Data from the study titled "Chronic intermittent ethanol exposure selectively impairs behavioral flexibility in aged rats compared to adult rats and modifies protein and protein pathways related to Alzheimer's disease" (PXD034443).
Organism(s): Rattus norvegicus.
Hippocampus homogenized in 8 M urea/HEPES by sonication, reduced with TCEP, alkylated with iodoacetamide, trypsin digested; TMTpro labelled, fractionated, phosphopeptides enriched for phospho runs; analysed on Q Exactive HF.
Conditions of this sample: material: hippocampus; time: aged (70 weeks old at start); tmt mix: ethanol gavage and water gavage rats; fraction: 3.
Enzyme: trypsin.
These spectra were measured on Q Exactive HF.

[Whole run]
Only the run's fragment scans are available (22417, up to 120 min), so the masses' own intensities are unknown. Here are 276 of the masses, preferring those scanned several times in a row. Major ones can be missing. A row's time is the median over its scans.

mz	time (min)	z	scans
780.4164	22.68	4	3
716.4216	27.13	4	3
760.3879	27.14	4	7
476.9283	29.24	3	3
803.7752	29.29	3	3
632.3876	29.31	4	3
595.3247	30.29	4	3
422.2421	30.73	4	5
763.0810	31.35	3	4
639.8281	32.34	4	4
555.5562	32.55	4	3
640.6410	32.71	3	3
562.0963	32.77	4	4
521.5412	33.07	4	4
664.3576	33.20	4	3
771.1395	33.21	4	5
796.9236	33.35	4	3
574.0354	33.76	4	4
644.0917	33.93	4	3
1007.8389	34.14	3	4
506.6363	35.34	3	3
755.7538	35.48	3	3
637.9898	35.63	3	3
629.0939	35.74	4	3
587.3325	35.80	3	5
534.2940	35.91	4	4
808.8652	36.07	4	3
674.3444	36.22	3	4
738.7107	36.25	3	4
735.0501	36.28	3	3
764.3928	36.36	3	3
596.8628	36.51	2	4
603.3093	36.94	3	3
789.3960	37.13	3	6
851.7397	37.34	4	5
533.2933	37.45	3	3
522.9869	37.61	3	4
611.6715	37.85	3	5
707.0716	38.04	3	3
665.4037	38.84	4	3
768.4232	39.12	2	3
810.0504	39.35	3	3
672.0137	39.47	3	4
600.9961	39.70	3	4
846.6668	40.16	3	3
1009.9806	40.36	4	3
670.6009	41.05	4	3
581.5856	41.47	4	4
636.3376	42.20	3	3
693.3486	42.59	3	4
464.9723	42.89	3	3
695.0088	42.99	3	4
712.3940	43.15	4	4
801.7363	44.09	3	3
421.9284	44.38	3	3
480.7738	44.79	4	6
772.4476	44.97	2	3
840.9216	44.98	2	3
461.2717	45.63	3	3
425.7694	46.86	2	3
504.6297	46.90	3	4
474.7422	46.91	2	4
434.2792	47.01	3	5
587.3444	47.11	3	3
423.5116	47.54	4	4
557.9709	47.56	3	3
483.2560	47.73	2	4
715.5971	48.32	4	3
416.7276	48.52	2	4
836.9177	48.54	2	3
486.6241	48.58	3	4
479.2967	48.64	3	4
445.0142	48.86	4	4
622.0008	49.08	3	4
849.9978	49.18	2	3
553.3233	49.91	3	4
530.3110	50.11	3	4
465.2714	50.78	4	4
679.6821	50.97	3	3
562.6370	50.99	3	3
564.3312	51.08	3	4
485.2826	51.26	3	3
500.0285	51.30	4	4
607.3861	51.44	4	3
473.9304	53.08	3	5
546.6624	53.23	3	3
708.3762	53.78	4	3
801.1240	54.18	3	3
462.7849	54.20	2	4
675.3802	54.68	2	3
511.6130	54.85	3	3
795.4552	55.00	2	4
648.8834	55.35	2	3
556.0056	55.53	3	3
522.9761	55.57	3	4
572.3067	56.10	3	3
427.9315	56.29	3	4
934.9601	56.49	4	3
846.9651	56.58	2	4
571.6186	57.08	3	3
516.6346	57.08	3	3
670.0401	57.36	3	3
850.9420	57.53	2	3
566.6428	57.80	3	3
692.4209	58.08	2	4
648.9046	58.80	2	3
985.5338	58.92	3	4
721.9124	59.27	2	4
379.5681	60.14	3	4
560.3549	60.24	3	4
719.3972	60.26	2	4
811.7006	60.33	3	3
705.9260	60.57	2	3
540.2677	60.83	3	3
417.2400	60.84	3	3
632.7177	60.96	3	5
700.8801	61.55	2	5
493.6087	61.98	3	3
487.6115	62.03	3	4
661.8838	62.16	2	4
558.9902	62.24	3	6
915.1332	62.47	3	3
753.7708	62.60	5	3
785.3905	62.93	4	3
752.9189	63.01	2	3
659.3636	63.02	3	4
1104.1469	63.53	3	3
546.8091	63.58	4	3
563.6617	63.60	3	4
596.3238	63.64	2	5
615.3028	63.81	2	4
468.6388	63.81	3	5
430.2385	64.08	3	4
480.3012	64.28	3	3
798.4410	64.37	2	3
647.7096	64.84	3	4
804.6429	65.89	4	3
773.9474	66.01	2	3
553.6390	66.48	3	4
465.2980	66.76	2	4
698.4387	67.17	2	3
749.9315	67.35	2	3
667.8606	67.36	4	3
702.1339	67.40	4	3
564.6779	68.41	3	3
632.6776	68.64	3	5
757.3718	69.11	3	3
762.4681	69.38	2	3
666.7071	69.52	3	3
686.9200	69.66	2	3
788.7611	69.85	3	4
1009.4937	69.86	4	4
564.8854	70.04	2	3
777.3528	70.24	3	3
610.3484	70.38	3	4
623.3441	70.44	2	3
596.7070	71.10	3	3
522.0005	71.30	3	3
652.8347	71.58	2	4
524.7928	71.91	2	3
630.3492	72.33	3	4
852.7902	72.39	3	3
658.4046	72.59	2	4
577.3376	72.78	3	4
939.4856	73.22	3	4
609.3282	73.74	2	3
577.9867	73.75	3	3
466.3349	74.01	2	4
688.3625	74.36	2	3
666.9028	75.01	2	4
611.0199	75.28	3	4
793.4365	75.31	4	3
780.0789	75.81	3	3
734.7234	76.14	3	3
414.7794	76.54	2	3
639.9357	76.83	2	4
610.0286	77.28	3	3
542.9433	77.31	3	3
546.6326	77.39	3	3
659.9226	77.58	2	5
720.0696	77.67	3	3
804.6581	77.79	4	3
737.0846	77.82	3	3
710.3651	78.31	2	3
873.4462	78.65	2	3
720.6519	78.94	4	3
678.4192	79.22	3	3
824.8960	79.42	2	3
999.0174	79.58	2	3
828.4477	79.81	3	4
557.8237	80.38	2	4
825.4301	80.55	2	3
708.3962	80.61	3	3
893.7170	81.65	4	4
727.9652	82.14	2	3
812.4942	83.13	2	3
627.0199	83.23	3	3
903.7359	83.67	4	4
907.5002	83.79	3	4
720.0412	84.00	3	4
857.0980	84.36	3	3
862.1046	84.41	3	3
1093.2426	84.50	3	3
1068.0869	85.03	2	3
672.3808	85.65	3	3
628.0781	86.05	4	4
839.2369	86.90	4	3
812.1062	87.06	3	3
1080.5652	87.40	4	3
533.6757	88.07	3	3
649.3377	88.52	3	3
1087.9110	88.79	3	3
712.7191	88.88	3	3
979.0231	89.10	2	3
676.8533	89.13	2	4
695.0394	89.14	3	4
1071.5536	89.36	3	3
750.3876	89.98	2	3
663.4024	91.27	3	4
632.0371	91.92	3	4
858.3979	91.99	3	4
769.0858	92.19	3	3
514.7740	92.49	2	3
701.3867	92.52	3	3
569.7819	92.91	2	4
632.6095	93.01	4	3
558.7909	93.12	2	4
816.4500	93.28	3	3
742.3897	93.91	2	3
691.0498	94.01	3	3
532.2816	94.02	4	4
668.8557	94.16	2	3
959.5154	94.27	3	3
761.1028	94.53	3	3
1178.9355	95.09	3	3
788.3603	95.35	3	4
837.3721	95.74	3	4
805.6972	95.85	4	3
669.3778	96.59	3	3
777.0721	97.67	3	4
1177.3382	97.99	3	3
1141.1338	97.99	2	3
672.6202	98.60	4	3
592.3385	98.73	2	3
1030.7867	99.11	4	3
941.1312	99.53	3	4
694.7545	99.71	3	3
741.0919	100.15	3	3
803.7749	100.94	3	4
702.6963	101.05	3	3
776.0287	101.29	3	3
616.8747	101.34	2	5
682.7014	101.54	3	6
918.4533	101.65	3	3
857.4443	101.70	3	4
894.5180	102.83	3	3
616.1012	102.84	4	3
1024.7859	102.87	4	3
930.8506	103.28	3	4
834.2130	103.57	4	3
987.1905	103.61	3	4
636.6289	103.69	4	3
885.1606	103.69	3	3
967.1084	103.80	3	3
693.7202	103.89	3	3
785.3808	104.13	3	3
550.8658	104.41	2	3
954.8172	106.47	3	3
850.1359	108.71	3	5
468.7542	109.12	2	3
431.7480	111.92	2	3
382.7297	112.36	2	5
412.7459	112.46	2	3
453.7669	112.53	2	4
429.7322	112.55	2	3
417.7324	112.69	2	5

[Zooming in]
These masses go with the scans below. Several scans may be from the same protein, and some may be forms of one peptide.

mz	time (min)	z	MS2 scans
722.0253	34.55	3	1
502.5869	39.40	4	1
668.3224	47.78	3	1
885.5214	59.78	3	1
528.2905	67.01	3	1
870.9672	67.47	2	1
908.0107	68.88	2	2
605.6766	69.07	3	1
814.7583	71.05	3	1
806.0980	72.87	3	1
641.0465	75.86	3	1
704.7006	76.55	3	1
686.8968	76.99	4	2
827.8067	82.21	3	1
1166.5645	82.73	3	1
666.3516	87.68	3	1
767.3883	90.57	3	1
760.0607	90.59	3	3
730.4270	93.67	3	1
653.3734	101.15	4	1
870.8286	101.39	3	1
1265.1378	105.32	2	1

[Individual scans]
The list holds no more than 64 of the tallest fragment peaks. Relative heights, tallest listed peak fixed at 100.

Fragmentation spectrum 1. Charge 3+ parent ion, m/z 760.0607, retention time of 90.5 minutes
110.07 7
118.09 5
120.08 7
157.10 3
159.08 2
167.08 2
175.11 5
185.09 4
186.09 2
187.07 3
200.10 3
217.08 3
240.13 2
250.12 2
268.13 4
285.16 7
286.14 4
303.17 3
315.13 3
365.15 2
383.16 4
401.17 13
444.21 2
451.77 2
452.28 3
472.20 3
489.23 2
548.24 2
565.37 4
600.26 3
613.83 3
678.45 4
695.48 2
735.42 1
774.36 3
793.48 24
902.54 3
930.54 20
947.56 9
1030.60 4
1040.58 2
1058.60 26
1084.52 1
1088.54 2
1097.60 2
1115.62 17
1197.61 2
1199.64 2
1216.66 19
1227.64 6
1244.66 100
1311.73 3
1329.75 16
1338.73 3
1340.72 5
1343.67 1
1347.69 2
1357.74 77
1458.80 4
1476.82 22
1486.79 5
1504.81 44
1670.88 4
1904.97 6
Annotation:
118.09	y1
175.11	y2
303.17	y3
489.23	y5
774.36	y8
452.28	b1
565.37	b2
678.45	b3
793.48	b4
930.54	b5
1058.60	b6
1115.62	b7
1244.66	b8
1357.74	b9
1504.81	b10
1904.97	b14
157.10	y2-H2O
285.16	y3-H2O
286.14	y3-NH3
472.20	y5-NH3
1040.58	b6-H2O
1097.60	b7-H2O
1227.64	b8-NH3
613.83	b8-H2O++
1340.72	b9-NH3
1486.79	b10-H2O
1670.88	b12-H2O
902.54	a5
1030.60	a6
1216.66	a8
1329.75	a9
1476.82	a10
159.08	internal GE-CO
167.08	internal PS-H2O
185.09	internal PS
186.09	internal QG
187.07	internal GE
200.10	internal AQ
217.08	internal TD
315.13	internal QGE
401.17	internal PSTD
600.26	internal PSTDAQ
110.07	imm H
120.08	imm F
Plausible peptides:
1. [TMTpro]-FLLDHQGELFPSTDAQGV (confidence 0.99)
Source protein: Rho GTPase activating protein 1 (Arhgap1, A0A0G2JYR5)

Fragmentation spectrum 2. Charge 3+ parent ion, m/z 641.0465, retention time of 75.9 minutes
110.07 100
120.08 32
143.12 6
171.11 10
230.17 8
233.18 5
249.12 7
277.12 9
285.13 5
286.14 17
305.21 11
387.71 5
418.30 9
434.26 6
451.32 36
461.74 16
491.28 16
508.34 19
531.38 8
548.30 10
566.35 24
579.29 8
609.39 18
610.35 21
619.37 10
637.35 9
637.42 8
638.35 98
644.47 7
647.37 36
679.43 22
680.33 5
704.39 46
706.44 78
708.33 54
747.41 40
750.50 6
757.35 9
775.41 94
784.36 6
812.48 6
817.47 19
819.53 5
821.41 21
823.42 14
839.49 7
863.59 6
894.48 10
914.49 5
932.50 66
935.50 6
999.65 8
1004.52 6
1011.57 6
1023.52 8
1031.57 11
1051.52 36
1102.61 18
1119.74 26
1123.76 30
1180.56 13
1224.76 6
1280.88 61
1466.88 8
Annotation:
451.32	y1
508.34	y2
609.39	y3
706.44	y4
819.53	y5
491.28	b2
548.30	b3
647.37	b4
704.39	b5
817.47	b6
932.50	b7
1031.57	b8
1102.61	b9
914.49	b7-H2O
619.37	a4
286.14	internal EGV
305.21	tag ion
Plausible peptides:
1. [TMTpro]-GEGVGIDVALPTGK[TMTpro] (confidence 0.99)
Source protein: AHNAK nucleoprotein (Ahnak, A0ABK0LFP9)

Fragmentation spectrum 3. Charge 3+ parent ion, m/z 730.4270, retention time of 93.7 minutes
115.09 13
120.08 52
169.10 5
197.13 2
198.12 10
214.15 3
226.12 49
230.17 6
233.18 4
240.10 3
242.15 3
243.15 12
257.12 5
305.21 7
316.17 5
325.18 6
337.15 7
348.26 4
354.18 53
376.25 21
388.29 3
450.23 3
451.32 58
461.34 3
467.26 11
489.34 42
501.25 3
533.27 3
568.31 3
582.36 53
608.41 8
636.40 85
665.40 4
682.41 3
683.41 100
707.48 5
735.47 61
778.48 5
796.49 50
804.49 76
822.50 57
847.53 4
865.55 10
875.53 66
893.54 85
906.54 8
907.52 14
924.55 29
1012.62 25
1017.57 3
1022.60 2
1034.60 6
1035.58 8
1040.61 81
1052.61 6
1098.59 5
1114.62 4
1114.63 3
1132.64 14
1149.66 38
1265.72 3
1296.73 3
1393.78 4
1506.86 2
Annotation:
451.32	y1
582.36	y2
683.41	y3
796.49	y4
924.55	y5
1052.61	y6
1149.66	y7
1296.73	y8
376.25	b1
489.34	b2
636.40	b3
735.47	b4
822.50	b5
893.54	b6
1040.61	b7
1265.72	b9
1393.78	b10
1506.86	b11
665.40	y3-H2O
778.48	y4-H2O
906.54	y5-H2O
1034.60	y6-H2O
1035.58	y6-NH3
1132.64	y7-NH3
804.49	b5-H2O
875.53	b6-H2O
1022.60	b7-H2O
348.26	a1
461.34	a2
608.41	a3
707.48	a4
865.55	a6
1012.62	a7
198.12	internal PQ-CO
214.15	internal QL-CO
226.12	internal PQ
242.15	internal QL
257.12	internal QQ
316.17	internal AFP
354.18	internal PQQ
467.26	internal PQQL
501.25	internal FPQQ
568.31	internal PQQLT
120.08	imm F
305.21	tag ion
Plausible peptides:
1. [TMTpro]-ALFVSAFPQQLTMK[TMTpro] (confidence 0.99)
Source protein: Enhancer trap locus 4 (Etl4, A0A8I6GEH8)

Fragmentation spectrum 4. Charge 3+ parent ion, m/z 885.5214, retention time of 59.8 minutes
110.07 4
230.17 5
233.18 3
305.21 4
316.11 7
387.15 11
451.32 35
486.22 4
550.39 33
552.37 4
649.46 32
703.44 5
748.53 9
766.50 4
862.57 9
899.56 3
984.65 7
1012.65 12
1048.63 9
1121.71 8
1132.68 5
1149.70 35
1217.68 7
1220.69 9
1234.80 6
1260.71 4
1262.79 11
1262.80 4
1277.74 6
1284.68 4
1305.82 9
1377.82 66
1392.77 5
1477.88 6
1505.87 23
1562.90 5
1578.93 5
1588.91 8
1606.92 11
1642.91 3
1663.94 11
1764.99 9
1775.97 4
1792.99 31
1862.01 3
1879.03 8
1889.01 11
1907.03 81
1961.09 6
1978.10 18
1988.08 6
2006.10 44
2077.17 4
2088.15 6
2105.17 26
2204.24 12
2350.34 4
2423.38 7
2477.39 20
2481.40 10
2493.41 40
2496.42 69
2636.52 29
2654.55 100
Annotation:
451.32	y1
550.39	y2
649.46	y3
748.53	y4
862.57	y5
1048.63	y7
1277.74	y9
1392.77	y10
1642.91	y12
703.44	b3
899.56	b5
1012.65	b6
1149.70	b7
1262.79	b8
1377.82	b9
1505.87	b10
1606.92	b11
1663.94	b12
1792.99	b13
1907.03	b14
2006.10	b15
2105.17	b16
2204.24	b17
1260.71	y9-NH3
1132.68	b7-NH3
1588.91	b11-H2O
1775.97	b13-NH3
1889.01	b14-H2O
1988.08	b15-H2O
2088.15	b16-NH3
984.65	a6
1121.71	a7
1234.80	a8
1477.88	a10
1578.93	a11
1764.99	a13
1879.03	a14
1978.10	a15
2077.17	a16
2654.55	precursor
110.07	imm H
305.21	tag ion
Plausible peptides:
1. [TMTpro]-LERPVIHIDQTGENVVVK[TMTpro] (confidence 0.99)
Source protein: Amine oxidase [flavin-containing] B (Maob, P19643)

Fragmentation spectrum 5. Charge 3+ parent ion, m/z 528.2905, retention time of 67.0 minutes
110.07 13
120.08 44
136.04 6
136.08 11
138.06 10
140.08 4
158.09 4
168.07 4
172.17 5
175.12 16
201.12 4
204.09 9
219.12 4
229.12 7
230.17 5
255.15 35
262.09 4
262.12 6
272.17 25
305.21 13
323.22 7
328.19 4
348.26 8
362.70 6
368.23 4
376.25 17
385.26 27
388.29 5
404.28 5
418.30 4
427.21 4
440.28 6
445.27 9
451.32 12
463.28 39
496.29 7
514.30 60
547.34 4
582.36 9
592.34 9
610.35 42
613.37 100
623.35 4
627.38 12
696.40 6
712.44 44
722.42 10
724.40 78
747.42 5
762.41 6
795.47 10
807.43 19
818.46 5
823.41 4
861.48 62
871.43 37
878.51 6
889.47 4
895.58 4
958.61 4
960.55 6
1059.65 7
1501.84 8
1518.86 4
Annotation:
175.12	y1
272.17	y2
385.26	y3
514.30	y4
613.37	y5
712.44	y6
376.25	b1
463.28	b2
610.35	b3
724.40	b4
871.43	b5
158.09	y1-NH3
255.15	y2-NH3
368.23	y3-NH3
496.29	y4-H2O
795.47	y7-CH4SO
445.27	b2-H2O
592.34	b3-H2O
807.43	b5-CH4SO
348.26	a1
582.36	a3
696.40	a4
201.12	internal VE-CO
229.12	internal VE
262.09	internal NM[Oxidation]
262.12	internal FN
328.19	internal VVE
120.08	imm F
305.21	tag ion
Plausible peptides:
1. [TMTpro]-ASFNM[Oxidation]VVEIPR (confidence 0.99)
Source protein: inorganic diphosphatase (Ppa2, D4A830)

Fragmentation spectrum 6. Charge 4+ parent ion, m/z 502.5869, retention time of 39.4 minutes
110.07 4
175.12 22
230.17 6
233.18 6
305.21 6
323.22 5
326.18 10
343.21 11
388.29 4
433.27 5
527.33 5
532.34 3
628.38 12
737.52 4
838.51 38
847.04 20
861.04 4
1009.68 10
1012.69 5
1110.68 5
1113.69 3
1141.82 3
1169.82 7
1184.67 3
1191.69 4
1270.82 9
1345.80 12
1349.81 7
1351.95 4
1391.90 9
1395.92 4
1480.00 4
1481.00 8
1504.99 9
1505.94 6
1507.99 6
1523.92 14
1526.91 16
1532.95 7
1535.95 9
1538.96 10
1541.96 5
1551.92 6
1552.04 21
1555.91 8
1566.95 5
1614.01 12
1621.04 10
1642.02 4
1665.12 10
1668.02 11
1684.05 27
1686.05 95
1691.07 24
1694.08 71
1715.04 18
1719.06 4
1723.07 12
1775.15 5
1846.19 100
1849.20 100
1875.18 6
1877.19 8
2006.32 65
Annotation:
175.12	y1
343.21	y3
527.33	y5
628.38	y6
838.51	y8
1270.82	y9
737.52	b1
1169.82	b2
1481.00	b5
1552.04	b6
1665.12	b7
326.18	y3-NH3
1141.82	a2
305.21	tag ion
Plausible peptides:
1. [TMTpro]-K[TMTpro]K[TMTpro]PITAIPAR (confidence 0.99)
Source protein: Ras-specific guanine nucleotide-releasing factor 1 (Rasgrf1, P28818)

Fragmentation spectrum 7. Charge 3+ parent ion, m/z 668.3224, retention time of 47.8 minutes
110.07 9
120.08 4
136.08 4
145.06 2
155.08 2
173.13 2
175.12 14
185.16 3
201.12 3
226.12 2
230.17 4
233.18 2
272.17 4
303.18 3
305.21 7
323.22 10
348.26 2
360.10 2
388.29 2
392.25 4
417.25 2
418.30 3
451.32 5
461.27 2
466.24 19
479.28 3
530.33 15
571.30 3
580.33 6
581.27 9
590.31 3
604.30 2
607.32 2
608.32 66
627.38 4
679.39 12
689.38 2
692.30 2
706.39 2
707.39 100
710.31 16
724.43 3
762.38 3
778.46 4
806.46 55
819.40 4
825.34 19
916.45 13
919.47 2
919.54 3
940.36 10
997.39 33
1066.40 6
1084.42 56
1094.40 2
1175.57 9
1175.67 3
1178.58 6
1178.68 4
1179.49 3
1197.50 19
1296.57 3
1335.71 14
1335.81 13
Annotation:
175.12	y1
303.18	y2
466.24	y3
581.27	y4
710.31	y5
825.34	y6
940.36	y7
997.39	y8
1084.42	y9
1197.50	y10
1296.57	y11
392.25	b1
479.28	b2
608.32	b3
707.39	b4
806.46	b5
919.54	b6
692.30	y5-H2O
1066.40	y9-H2O
1179.49	y10-H2O
461.27	b2-H2O
590.31	b3-H2O
689.38	b4-H2O
580.33	a3
679.39	a4
778.46	a5
145.06	internal SG
173.13	internal LS-CO
201.12	internal LS
360.10	internal DDE
136.08	imm Y
305.21	tag ion
Plausible peptides:
1. [TMTpro]-SSEVVLSGDDEDYQR (confidence 0.99)
Source protein: AHNAK nucleoprotein (Ahnak, A0ABK0LFP9)

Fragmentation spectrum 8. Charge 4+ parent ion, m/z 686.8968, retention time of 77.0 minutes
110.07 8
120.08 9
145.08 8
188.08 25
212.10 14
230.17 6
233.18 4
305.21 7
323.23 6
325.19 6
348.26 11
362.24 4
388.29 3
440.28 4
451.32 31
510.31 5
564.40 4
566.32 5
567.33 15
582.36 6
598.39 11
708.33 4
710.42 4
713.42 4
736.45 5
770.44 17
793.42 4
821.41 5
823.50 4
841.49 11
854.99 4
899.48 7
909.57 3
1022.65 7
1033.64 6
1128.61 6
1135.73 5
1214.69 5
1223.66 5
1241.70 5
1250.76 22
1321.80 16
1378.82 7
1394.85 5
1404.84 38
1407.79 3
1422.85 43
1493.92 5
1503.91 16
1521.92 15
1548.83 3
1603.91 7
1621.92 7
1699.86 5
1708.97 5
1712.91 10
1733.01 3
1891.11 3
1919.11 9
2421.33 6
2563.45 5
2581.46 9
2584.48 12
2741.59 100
Annotation:
451.32	y1
598.39	y2
713.42	y3
770.44	y4
899.48	y5
1223.66	y8
1022.65	b4
1135.73	b5
1250.76	b6
1321.80	b7
1422.85	b8
1521.92	b9
1733.01	b11
1404.84	b8-H2O
1503.91	b9-H2O
1394.85	a8
1493.92	a9
325.19	internal PNL
120.08	imm F
305.21	tag ion
Plausible peptides:
1. [TMTpro]-VK[TMTpro]GELDATVPNLEGDFK[TMTpro] (confidence 0.99)
Source protein: AHNAK nucleoprotein (Ahnak, A0ABK0LFP9)

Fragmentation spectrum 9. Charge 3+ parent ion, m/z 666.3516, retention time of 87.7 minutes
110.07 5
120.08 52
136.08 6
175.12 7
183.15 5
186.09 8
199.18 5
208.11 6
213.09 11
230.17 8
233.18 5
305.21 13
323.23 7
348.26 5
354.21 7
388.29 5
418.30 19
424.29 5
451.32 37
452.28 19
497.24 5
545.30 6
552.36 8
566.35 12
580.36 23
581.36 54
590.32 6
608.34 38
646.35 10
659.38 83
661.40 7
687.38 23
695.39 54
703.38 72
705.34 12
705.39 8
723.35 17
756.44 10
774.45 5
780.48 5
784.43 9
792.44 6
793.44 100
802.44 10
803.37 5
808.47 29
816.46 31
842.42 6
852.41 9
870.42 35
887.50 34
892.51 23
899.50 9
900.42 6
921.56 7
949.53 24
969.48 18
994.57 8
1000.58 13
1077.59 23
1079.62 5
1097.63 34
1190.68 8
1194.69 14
Annotation:
175.12	y1
545.30	y5
646.35	y6
703.38	y7
816.46	y8
887.50	y9
1000.58	y10
1097.63	y11
1194.69	y12
452.28	b1
803.37	b4
900.42	b5
354.21	y3-NH3
1079.62	y11-H2O
608.34	b3-H3PO4
705.39	b4-H3PO4
802.44	b5-H3PO4
899.50	b6-H3PO4
424.29	a1
120.08	imm F
305.21	tag ion
Plausible peptides:
1. [TMTpro]-FSS[Phospho]PPPLAIGTSSPVR (confidence 0.75)
2. [TMTpro]-FS[Phospho]SPPPLAIGTSSPVR (confidence 0.25)
Source protein: Ras-specific guanine nucleotide-releasing factor 1 (Rasgrf1, P28818)

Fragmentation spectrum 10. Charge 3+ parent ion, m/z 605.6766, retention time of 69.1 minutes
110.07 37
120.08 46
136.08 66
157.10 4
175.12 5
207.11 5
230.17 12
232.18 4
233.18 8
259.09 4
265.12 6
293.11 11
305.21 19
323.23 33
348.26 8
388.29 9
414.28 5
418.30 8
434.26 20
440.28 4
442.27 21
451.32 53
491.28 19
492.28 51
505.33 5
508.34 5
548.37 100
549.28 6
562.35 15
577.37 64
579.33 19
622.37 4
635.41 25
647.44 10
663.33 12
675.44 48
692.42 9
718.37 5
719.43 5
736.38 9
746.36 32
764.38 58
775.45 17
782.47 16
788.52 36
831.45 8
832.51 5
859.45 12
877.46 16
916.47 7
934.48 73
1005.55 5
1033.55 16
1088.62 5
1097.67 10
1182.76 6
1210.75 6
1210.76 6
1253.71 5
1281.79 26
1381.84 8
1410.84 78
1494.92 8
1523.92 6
Annotation:
451.32	y1
548.37	y2
635.41	y3
782.47	y4
434.26	b1
549.28	b2
663.33	b4
764.38	b5
877.46	b6
934.48	b7
1033.55	b8
746.36	b5-H2O
859.45	b6-H2O
916.47	b7-H2O
736.38	a5
1005.55	a8
120.08	imm F
305.21	tag ion
Plausible peptides:
1. [TMTpro]-EDGGTLGVFSPK[TMTpro] (confidence 0.99)
Source protein: Kinesin-like protein KIF1A (Kif1a, F1M4A4) (or a close relative)

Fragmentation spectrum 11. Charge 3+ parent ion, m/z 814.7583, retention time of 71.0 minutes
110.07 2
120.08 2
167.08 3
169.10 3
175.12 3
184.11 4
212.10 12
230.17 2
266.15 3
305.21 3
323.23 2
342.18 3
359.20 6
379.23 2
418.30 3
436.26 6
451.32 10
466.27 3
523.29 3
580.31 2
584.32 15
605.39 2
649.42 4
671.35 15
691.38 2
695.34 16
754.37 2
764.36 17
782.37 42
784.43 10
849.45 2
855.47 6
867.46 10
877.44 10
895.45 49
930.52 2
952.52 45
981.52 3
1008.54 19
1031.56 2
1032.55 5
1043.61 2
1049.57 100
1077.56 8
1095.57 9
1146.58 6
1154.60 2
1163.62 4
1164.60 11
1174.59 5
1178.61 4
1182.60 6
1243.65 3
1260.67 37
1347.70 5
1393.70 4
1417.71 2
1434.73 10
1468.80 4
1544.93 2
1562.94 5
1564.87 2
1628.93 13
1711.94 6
Annotation:
175.12	y1
359.20	y3
584.32	y5
671.35	y6
784.43	y7
855.47	y8
952.52	y9
1049.57	y10
1163.62	y11
1260.67	y12
1347.70	y13
1434.73	y14
436.26	b1
523.29	b2
580.31	b3
695.34	b4
782.37	b5
895.45	b6
1008.54	b7
1095.57	b8
1182.60	b9
1393.70	b11
342.18	y3-NH3
1031.56	y10-H2O
1032.55	y10-NH3
1146.58	y11-NH3
1243.65	y12-NH3
1417.71	y14-NH3
764.36	b5-H2O
877.44	b6-H2O
1077.56	b8-H2O
1164.60	b9-H2O
754.37	a5
867.46	a6
1154.60	a9
169.10	internal PA
184.11	internal PN-CO
212.10	internal PN
266.15	internal PPA
379.23	internal PPAL
466.27	internal PPALS
305.21	tag ion
Plausible peptides:
1. [TMTpro]-MSGDSLISSPNPPALSPQPSR (confidence 0.99)
Source protein: Mitochondrial antiviral-signaling protein (Mavs, Q66HG9)

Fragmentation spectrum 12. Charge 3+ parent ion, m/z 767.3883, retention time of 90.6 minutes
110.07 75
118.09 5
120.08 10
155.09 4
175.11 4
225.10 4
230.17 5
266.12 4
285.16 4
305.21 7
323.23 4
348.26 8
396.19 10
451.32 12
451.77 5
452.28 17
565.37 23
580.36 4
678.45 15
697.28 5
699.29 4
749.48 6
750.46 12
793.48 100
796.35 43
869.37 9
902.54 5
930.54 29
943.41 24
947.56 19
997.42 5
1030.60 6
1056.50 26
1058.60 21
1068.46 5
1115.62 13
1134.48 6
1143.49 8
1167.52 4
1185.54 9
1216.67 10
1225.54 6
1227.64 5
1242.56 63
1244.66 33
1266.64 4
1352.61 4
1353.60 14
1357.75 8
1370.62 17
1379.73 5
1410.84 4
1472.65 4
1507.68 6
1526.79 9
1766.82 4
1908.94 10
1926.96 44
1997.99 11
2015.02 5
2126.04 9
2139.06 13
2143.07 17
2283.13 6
Relative to scan 1, the neutral mass is about 21.98 Da heavier. Shared peaks include scan 1's b4, b5, b6, b7, b8, b9, y1 and y2. Moved by the same mass: that scan's b14 to 1926.96, y8 to 796.35.
Annotation:
118.09	y1
175.11	y2
699.29	y7
796.35	y8
943.41	y9
1056.50	y10
1185.54	y11
1242.56	y12
1370.62	y13
1507.68	y14
452.28	b1
565.37	b2
678.45	b3
793.48	b4
930.54	b5
1058.60	b6
1115.62	b7
1244.66	b8
1357.75	b9
1926.96	b14
1997.99	b15
2126.04	b16
285.16	y3-H2O
1167.52	y11-H2O
1225.54	y12-NH3
1352.61	y13-H2O
1353.60	y13-NH3
1227.64	b8-NH3
1908.94	b14-H2O
902.54	a5
1030.60	a6
1216.67	a8
266.12	internal HQ
110.07	imm H
120.08	imm F
305.21	tag ion
Plausible peptides:
1. [TMTpro]-FLLDHQGELFPSTDAQGV, carrying a sodium ion in place of a proton (+21.982 Da) at an undetermined site (confidence 0.90)
Source protein: Rho GTPase activating protein 1 (Arhgap1, A0A0G2JYR5)

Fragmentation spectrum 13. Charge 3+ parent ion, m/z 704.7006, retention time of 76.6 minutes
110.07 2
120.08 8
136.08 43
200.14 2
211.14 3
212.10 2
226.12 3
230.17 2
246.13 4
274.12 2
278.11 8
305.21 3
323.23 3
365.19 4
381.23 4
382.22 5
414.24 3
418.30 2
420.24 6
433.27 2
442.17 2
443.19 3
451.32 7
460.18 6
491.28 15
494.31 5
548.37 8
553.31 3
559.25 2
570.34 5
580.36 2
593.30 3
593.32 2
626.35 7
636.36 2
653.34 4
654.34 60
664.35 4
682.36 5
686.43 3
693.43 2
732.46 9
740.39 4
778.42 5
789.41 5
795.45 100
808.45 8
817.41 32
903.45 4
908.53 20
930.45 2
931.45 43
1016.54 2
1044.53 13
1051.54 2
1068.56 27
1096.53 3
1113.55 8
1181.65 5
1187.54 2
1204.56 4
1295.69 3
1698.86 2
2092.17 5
Annotation:
414.24	y4
570.34	y5
795.45	y7
908.53	y8
1068.56	y9
1181.65	y10
1295.69	y11
420.24	b1
491.28	b2
654.34	b3
817.41	b4
931.45	b5
1044.53	b6
1204.56	b7
1698.86	b11
553.31	y5-NH3
778.42	y7-NH3
1051.54	y9-NH3
1187.54	b7-NH3
626.35	a3
789.41	a4
903.45	a5
1016.54	a6
211.14	internal LP
212.10	internal PN
226.12	internal PQ
246.13	internal LC[Carbamidomethyl]-CO
274.12	internal LC[Carbamidomethyl]
278.11	internal YN
382.22	internal PQR
593.32	internal PQRPN
664.35	internal PQRPNA
136.08	imm Y
305.21	tag ion
Plausible peptides:
1. [TMTpro]-DAYYNLC[Carbamidomethyl]LPQRPNAL (confidence 0.99)
Source protein: Ufm1-specific protease 2 (Ufsp2, Q5XIB4)

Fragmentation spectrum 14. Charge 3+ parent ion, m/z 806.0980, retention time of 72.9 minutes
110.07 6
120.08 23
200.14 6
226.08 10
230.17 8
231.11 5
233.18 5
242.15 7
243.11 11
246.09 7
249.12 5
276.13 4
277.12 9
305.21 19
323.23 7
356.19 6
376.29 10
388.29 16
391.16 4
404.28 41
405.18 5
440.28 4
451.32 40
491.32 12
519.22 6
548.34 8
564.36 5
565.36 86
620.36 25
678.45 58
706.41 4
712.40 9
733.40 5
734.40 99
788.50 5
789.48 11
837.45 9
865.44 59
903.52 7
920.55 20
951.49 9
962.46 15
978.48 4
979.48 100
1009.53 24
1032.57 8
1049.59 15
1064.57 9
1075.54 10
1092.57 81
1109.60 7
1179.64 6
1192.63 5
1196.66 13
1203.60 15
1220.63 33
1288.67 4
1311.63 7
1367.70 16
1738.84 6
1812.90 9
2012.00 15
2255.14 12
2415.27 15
Annotation:
451.32	y1
565.36	y2
678.45	y3
920.55	y5
1049.59	y6
1196.66	y7
404.28	b1
491.32	b2
620.36	b3
734.40	b4
865.44	b5
979.48	b6
1092.57	b7
1220.63	b8
1367.70	b9
1738.84	b12
548.34	y2-NH3
788.50	y4-H2O
789.48	y4-NH3
903.52	y5-NH3
1032.57	y6-NH3
1179.64	y7-NH3
962.46	b6-NH3
1075.54	b7-NH3
1203.60	b8-NH3
376.29	a1
706.41	a4
837.45	a5
951.49	a6
1064.57	a7
1192.63	a8
242.15	internal LQ
243.11	internal NQ
246.09	internal NM
249.12	internal FE-CO
276.13	internal QF
277.12	internal FE
356.19	internal NLQ
391.16	internal FEN
405.18	internal QFE
519.22	internal QFEN
120.08	imm F
305.21	tag ion
Plausible peptides:
1. [TMTpro]-VSENMNLQFENQLNK[TMTpro] (confidence 0.99)
Source protein: Cell division cycle and apoptosis regulator protein 1 (Ccar1, D4A2P1)

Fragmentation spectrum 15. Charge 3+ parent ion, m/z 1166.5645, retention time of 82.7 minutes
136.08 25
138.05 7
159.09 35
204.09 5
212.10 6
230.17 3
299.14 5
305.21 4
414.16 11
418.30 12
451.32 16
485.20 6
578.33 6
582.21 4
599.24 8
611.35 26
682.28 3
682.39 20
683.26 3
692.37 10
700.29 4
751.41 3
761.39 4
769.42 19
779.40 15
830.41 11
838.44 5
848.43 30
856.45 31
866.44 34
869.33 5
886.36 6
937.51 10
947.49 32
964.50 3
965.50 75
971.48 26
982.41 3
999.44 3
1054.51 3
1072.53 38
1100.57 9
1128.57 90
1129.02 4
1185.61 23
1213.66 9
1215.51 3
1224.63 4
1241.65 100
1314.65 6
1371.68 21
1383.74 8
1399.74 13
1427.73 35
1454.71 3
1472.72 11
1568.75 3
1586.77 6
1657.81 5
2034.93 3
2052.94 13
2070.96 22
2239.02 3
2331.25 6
Annotation:
451.32	y1
611.35	y2
682.39	y3
769.42	y4
856.45	y5
971.48	y6
1072.53	y7
1185.61	y8
1314.65	y9
1371.68	y10
1472.72	y11
1586.77	y12
1657.81	y13
2070.96	y17
1129.02	y18++
418.30	b1
578.33	b2
692.37	b3
779.40	b4
866.44	b5
965.50	b6
1128.57	b7
1241.65	b8
1427.73	b9
751.41	y4-H2O
838.44	y5-H2O
1054.51	y7-H2O
1454.71	y11-H2O
1568.75	y12-H2O
2052.94	y17-H2O
2239.02	y18-H2O
761.39	b4-H2O
848.43	b5-H2O
947.49	b6-H2O
1224.63	b8-NH3
937.51	a6
1100.57	a7
1213.66	a8
1399.74	a9
212.10	internal PN
299.14	internal PNS
414.16	internal PNSD
485.20	internal PNSDA
599.24	internal PNSDAN
136.08	imm Y
159.09	imm W
305.21	tag ion
Plausible peptides:
1. [TMTpro]-IC[Carbamidomethyl]NSSVYLWPNSDANTGELTDSSAC[Carbamidomethyl]K[TMTpro] (confidence 0.99)
Source protein: Ufm1-specific protease 2 (Ufsp2, Q5XIB4)

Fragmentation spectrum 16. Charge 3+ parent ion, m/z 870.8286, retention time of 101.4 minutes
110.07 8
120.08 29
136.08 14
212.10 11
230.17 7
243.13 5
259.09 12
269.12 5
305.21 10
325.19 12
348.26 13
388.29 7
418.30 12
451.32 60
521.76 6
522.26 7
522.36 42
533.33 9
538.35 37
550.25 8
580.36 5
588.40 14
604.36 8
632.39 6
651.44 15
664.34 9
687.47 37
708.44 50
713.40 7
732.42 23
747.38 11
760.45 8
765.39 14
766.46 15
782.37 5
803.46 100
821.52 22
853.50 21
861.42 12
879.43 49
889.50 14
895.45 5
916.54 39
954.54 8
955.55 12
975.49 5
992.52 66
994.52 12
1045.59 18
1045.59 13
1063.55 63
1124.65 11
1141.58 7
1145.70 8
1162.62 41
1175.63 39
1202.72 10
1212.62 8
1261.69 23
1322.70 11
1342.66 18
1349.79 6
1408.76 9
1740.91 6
Annotation:
451.32	y1
522.36	y2
708.44	y3
821.52	y4
1145.70	y7
1202.72	y8
1349.79	y9
664.34	b3
765.39	b4
879.43	b5
992.52	b6
1063.55	b7
1162.62	b8
1261.69	b9
1408.76	b10
747.38	b4-H2O
861.42	b5-H2O
975.49	b6-NH3
212.10	internal PN
269.12	internal GPN
325.19	internal PNL
120.08	imm F
305.21	tag ion
Plausible peptides:
1. [TMTpro]-MNNTNLAVVFGPNLLWAK[TMTpro] (confidence 0.99)
Source protein: Rho GTPase activating protein 1 (Arhgap1, A0A0G2JYR5)
Looks chimeric with: [TMTpro]-IDAQAIEEFYGLTSDISK[TMTpro] [z=3] - b2 533.33, y2 538.35, b3 604.36, y3 651.44, b4 732.42, y4 766.46, b5 803.46, y5 853.50, b6 916.54, y6 954.54, b7 1045.59, y8 1124.65

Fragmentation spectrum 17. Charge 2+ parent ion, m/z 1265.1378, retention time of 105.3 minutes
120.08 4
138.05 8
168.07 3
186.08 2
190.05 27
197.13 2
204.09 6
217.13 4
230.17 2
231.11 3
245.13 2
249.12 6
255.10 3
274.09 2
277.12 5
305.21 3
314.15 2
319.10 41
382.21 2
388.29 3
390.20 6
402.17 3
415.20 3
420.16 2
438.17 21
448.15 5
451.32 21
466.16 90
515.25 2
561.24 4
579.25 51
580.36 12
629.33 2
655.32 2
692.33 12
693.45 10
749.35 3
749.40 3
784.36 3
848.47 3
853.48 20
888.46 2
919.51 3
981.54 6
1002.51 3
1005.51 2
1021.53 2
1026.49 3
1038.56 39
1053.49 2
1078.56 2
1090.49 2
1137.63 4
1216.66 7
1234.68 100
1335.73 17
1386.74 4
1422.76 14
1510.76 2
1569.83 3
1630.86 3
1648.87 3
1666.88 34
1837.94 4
Annotation:
451.32	y1
580.36	y2
693.45	y3
853.48	y4
981.54	y5
1038.56	y6
1137.63	y7
1234.68	y8
1335.73	y9
1422.76	y10
1569.83	y11
1666.88	y12
1837.94	y14
190.05	b1
319.10	b2
466.16	b3
579.25	b4
692.33	b5
749.35	b6
1021.53	y6-NH3
1216.66	y8-H2O
1648.87	y12-H2O
255.10	b2-CH4SO
402.17	b3-CH4SO
448.15	b3-H2O
515.25	b4-CH4SO
561.24	b4-H2O
1090.49	b9-NH3
438.17	a3
197.13	internal PV
217.13	internal PF-CO
245.13	internal PF
249.12	internal EF-CO
277.12	internal EF
382.21	internal LGNP
390.20	internal EFL
629.33	internal PFSTPV
655.32	internal PVGQC[Carbamidomethyl]L
120.08	imm F
305.21	tag ion
Plausible peptides:
1. [Acetyl]-M[Oxidation]EFLLGNPFSTPVGQC[Carbamidomethyl]LEK[TMTpro] (confidence 0.99)
Source protein: Target of myb1 like 2 membrane trafficking protein (Tom1l2, A0A8I5ZP70)

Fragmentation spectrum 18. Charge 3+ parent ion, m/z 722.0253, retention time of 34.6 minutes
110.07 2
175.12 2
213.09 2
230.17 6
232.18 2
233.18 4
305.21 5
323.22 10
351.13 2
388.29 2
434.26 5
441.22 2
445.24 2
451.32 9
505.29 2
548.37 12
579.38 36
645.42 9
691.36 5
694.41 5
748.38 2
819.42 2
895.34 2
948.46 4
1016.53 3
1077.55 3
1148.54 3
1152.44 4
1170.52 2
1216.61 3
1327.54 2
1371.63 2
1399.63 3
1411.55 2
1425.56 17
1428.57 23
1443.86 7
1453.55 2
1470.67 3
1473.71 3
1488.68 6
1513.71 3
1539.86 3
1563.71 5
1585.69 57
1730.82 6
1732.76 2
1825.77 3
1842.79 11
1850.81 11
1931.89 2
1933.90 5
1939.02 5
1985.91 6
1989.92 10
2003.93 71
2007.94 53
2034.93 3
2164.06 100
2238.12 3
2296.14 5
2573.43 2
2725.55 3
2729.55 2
Annotation: no ion series assigned
Plausible peptides: none found

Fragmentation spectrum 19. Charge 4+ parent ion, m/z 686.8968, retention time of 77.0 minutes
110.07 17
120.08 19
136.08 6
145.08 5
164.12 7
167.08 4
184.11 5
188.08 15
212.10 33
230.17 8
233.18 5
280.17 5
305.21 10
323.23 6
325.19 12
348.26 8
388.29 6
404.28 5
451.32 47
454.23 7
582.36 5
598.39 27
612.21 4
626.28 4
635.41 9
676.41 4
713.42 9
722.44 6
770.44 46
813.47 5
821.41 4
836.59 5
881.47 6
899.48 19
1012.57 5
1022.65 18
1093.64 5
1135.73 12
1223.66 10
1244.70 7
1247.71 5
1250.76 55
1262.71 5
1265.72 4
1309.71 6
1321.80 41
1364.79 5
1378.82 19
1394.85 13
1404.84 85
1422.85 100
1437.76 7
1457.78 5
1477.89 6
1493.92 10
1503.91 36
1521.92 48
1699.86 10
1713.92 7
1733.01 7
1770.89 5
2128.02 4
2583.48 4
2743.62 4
Same precursor as scan 8 and at about the same time. Recurring here: that scan's b9, b11, y1, y2, y3, y4, y5 and y8.
Annotation:
451.32	y1
598.39	y2
713.42	y3
770.44	y4
899.48	y5
1012.57	y6
1223.66	y8
404.28	b1
836.59	b2
1022.65	b4
1135.73	b5
1250.76	b6
1321.80	b7
1422.85	b8
1521.92	b9
1733.01	b11
881.47	y5-H2O
1404.84	b8-H2O
1503.91	b9-H2O
1394.85	a8
1493.92	a9
184.11	internal PN-CO
212.10	internal PN
325.19	internal PNL
454.23	internal PNLE
626.28	internal PNLEGD
120.08	imm F
305.21	tag ion
Plausible peptides:
1. [TMTpro]-VK[TMTpro]GELDATVPNLEGDFK[TMTpro] (confidence 0.99)
Source protein: AHNAK nucleoprotein (Ahnak, A0ABK0LFP9)

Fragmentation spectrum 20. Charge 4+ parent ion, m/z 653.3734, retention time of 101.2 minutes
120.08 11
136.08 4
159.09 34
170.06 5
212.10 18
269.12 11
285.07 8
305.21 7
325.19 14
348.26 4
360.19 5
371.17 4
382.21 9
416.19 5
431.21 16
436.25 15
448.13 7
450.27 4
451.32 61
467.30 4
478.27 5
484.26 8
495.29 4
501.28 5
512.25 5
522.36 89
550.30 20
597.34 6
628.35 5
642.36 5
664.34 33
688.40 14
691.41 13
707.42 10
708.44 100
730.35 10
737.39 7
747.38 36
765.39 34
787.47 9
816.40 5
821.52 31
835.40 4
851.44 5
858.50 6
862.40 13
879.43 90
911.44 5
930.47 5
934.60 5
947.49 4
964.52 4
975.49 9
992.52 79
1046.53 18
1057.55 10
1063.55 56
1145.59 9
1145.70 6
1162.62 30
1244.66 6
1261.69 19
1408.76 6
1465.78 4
The same neutral mass as scan 16, in a different charge state and at about the same time. The peaks in common include that scan's b8, b9, b10, y1, y2, y3, y4 and y7.
Annotation:
451.32	y1
522.36	y2
708.44	y3
821.52	y4
934.60	y5
1145.70	y7
436.25	b1
550.30	b2
664.34	b3
765.39	b4
879.43	b5
992.52	b6
1063.55	b7
1162.62	b8
1261.69	b9
1408.76	b10
1465.78	b11
691.41	y3-NH3
747.38	b4-H2O
862.40	b5-NH3
975.49	b6-NH3
1046.53	b7-NH3
1145.59	b8-NH3
1244.66	b9-NH3
737.39	a4
851.44	a5
964.52	a6
212.10	internal PN
269.12	internal GPN
325.19	internal PNL
382.21	internal GPNL
416.19	internal FGPN
120.08	imm F
159.09	imm W
305.21	tag ion
Plausible peptides:
1. [TMTpro]-MNNTNLAVVFGPNLLWAK[TMTpro] (confidence 0.99)
Source protein: Rho GTPase activating protein 1 (Arhgap1, A0A0G2JYR5)

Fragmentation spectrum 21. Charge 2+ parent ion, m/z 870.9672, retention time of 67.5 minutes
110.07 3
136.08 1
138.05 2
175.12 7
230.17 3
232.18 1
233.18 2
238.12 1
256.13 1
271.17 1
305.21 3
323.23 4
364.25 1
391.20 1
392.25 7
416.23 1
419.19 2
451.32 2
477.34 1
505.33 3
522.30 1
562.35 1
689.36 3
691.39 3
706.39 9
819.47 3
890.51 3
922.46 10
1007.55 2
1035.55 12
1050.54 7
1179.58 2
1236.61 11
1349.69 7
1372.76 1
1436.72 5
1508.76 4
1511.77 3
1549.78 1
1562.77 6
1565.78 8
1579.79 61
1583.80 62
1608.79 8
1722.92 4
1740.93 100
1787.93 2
Annotation:
175.12	y1
522.30	y4
706.39	y6
819.47	y7
890.51	y8
1050.54	y9
1179.58	y10
1236.61	y11
1349.69	y12
392.25	b1
505.33	b2
562.35	b3
691.39	b4
922.46	b6
1035.55	b7
271.17	y2-NH3
689.36	y6-NH3
364.25	a1
477.34	a2
1007.55	a7
1740.93	precursor
238.12	internal PSA-H2O
256.13	internal PSA
419.19	internal PSAY
136.08	imm Y
305.21	tag ion
Plausible peptides:
1. [TMTpro]-SIGEC[Carbamidomethyl]ALPSAYIR (confidence 0.99)
Source protein: Ral GTPase activating protein catalytic subunit alpha 1 (Ralgapa1, A0A8I5Y6U1)

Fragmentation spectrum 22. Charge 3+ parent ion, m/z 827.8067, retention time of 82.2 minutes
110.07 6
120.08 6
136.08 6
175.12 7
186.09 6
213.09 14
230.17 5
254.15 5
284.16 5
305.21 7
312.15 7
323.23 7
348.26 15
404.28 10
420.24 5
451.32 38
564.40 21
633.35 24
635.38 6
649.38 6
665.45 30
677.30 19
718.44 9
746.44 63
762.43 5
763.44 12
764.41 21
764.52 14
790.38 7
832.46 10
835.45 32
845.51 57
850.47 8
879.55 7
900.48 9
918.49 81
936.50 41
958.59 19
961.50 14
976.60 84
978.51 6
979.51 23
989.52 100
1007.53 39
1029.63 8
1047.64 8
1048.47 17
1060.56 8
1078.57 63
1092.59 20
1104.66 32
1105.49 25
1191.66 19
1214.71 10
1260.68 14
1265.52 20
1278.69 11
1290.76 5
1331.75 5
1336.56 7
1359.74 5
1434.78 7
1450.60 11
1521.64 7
Annotation:
451.32	y1
564.40	y2
665.45	y3
764.52	y4
879.55	y5
976.60	y6
1047.64	y7
1104.66	y8
1290.76	y10
404.28	b1
649.38	b4
764.41	b5
835.45	b6
936.50	b7
1007.53	b8
1078.57	b9
1191.66	b10
1278.69	b11
1434.78	b13
958.59	y6-H2O
1029.63	y7-H2O
918.49	b7-H2O
989.52	b8-H2O
1060.56	b9-H2O
1260.68	b11-H2O
1359.74	b12-H2O
213.09	internal PD
312.15	internal PDV
305.21	tag ion
Plausible peptides:
1. [TMTpro]-VSGTDATAALSVGAPDVTLK[TMTpro] (confidence 0.99)
Source protein: AHNAK nucleoprotein (Ahnak, A0ABK0LFP9)

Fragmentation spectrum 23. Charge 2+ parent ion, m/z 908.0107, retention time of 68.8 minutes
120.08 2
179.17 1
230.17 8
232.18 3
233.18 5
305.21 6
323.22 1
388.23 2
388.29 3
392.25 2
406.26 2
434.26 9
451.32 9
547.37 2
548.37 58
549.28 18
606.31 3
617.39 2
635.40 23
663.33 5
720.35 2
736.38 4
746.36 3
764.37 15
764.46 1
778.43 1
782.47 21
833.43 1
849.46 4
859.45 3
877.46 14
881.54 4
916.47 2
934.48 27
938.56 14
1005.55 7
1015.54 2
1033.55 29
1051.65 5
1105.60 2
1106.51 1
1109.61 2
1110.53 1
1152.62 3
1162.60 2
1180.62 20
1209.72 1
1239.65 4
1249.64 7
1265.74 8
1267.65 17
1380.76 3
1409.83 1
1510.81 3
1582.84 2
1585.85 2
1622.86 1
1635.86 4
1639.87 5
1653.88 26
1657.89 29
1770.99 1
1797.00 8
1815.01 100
The same neutral mass as scan 10, at another charge and at about the same time. Shared peaks include scan 10's b5, b6, b7, b8, y1, y2, y3 and y4.
Annotation:
451.32	y1
548.37	y2
635.40	y3
782.47	y4
881.54	y5
938.56	y6
1051.65	y7
1209.72	y9
434.26	b1
549.28	b2
606.31	b3
663.33	b4
764.37	b5
877.46	b6
934.48	b7
1033.55	b8
1180.62	b9
1267.65	b10
617.39	y3-H2O
764.46	y4-H2O
746.36	b5-H2O
859.45	b6-H2O
916.47	b7-H2O
1015.54	b8-H2O
1162.60	b9-H2O
1249.64	b10-H2O
406.26	a1
736.38	a5
849.46	a6
1005.55	a8
1152.62	a9
1239.65	a10
1815.01	precursor
120.08	imm F
305.21	tag ion
Plausible peptides:
1. [TMTpro]-EDGGTLGVFSPK[TMTpro] (confidence 0.99)
Source protein: Kinesin-like protein KIF1A (Kif1a, F1M4A4) (or a close relative)

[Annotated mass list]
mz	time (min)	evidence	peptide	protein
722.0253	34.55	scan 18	unknown	-
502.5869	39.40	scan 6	[TMTpro]-K[TMTpro]K[TMTpro]PITAIPAR	Rasgrf1
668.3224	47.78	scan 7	[TMTpro]-SSEVVLSGDDEDYQR	Ahnak
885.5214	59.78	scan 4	[TMTpro]-LERPVIHIDQTGENVVVK[TMTpro]	Maob
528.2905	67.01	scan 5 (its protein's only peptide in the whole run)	[TMTpro]-ASFNM[Oxidation]VVEIPR	Ppa2 (rests on one peptide)
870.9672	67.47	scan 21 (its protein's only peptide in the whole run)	[TMTpro]-SIGEC[Carbamidomethyl]ALPSAYIR	Ralgapa1 (rests on one peptide)
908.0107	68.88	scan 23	[TMTpro]-EDGGTLGVFSPK[TMTpro]	Kif1a (or a close relative)
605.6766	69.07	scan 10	[TMTpro]-EDGGTLGVFSPK[TMTpro]	Kif1a (or a close relative)
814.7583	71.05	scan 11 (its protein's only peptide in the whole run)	[TMTpro]-MSGDSLISSPNPPALSPQPSR	Mavs (rests on one peptide)
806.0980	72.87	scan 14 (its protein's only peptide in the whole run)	[TMTpro]-VSENMNLQFENQLNK[TMTpro]	Ccar1 (rests on one peptide)
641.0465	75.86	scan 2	[TMTpro]-GEGVGIDVALPTGK[TMTpro]	Ahnak
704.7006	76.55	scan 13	[TMTpro]-DAYYNLC[Carbamidomethyl]LPQRPNAL	Ufsp2
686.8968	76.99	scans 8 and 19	[TMTpro]-VK[TMTpro]GELDATVPNLEGDFK[TMTpro]	Ahnak
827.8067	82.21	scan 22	[TMTpro]-VSGTDATAALSVGAPDVTLK[TMTpro]	Ahnak
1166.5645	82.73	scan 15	[TMTpro]-IC[Carbamidomethyl]NSSVYLWPNSDANTGELTDSSAC[Carbamidomethyl]K[TMTpro]	Ufsp2
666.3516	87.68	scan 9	[TMTpro]-FSS[Phospho]PPPLAIGTSSPVR (site uncertain)	Rasgrf1
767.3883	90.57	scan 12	[TMTpro]-FLLDHQGELFPSTDAQGV plus a sodium ion in place of a proton (+21.982 Da), site not determined	Arhgap1
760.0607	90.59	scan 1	[TMTpro]-FLLDHQGELFPSTDAQGV	Arhgap1
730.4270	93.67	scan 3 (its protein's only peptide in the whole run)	[TMTpro]-ALFVSAFPQQLTMK[TMTpro]	Etl4 (rests on one peptide)
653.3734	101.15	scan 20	[TMTpro]-MNNTNLAVVFGPNLLWAK[TMTpro]	Arhgap1
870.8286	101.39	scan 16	[TMTpro]-MNNTNLAVVFGPNLLWAK[TMTpro]	Arhgap1
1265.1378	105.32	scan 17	[Acetyl]-M[Oxidation]EFLLGNPFSTPVGQC[Carbamidomethyl]LEK[TMTpro]	Tom1l2

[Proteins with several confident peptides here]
- Scans 1, 12, 16 and 20: 2 peptides of Rho GTPase activating protein 1 (Arhgap1, A0A0G2JYR5). These scans cover residues 483-500 and 518-535 of its 535 residues.
- Scans 2, 7, 8, 19 and 22: 4 peptides of AHNAK nucleoprotein (Ahnak, A0ABK0LFP9). These scans cover residues 145-159, 483-496, 2864-2880 and 5149-5168 of its 5678 residues.
- Scans 6 and 9: 2 peptides of Ras-specific guanine nucleotide-releasing factor 1 (Rasgrf1, P28818). These scans cover residues 681-690 and 719-734 of its 1244 residues.
- Scans 13 and 15: 2 peptides of Ufm1-specific protease 2 (Ufsp2, Q5XIB4). These scans cover residues 49-74 and 447-461 of its 461 residues.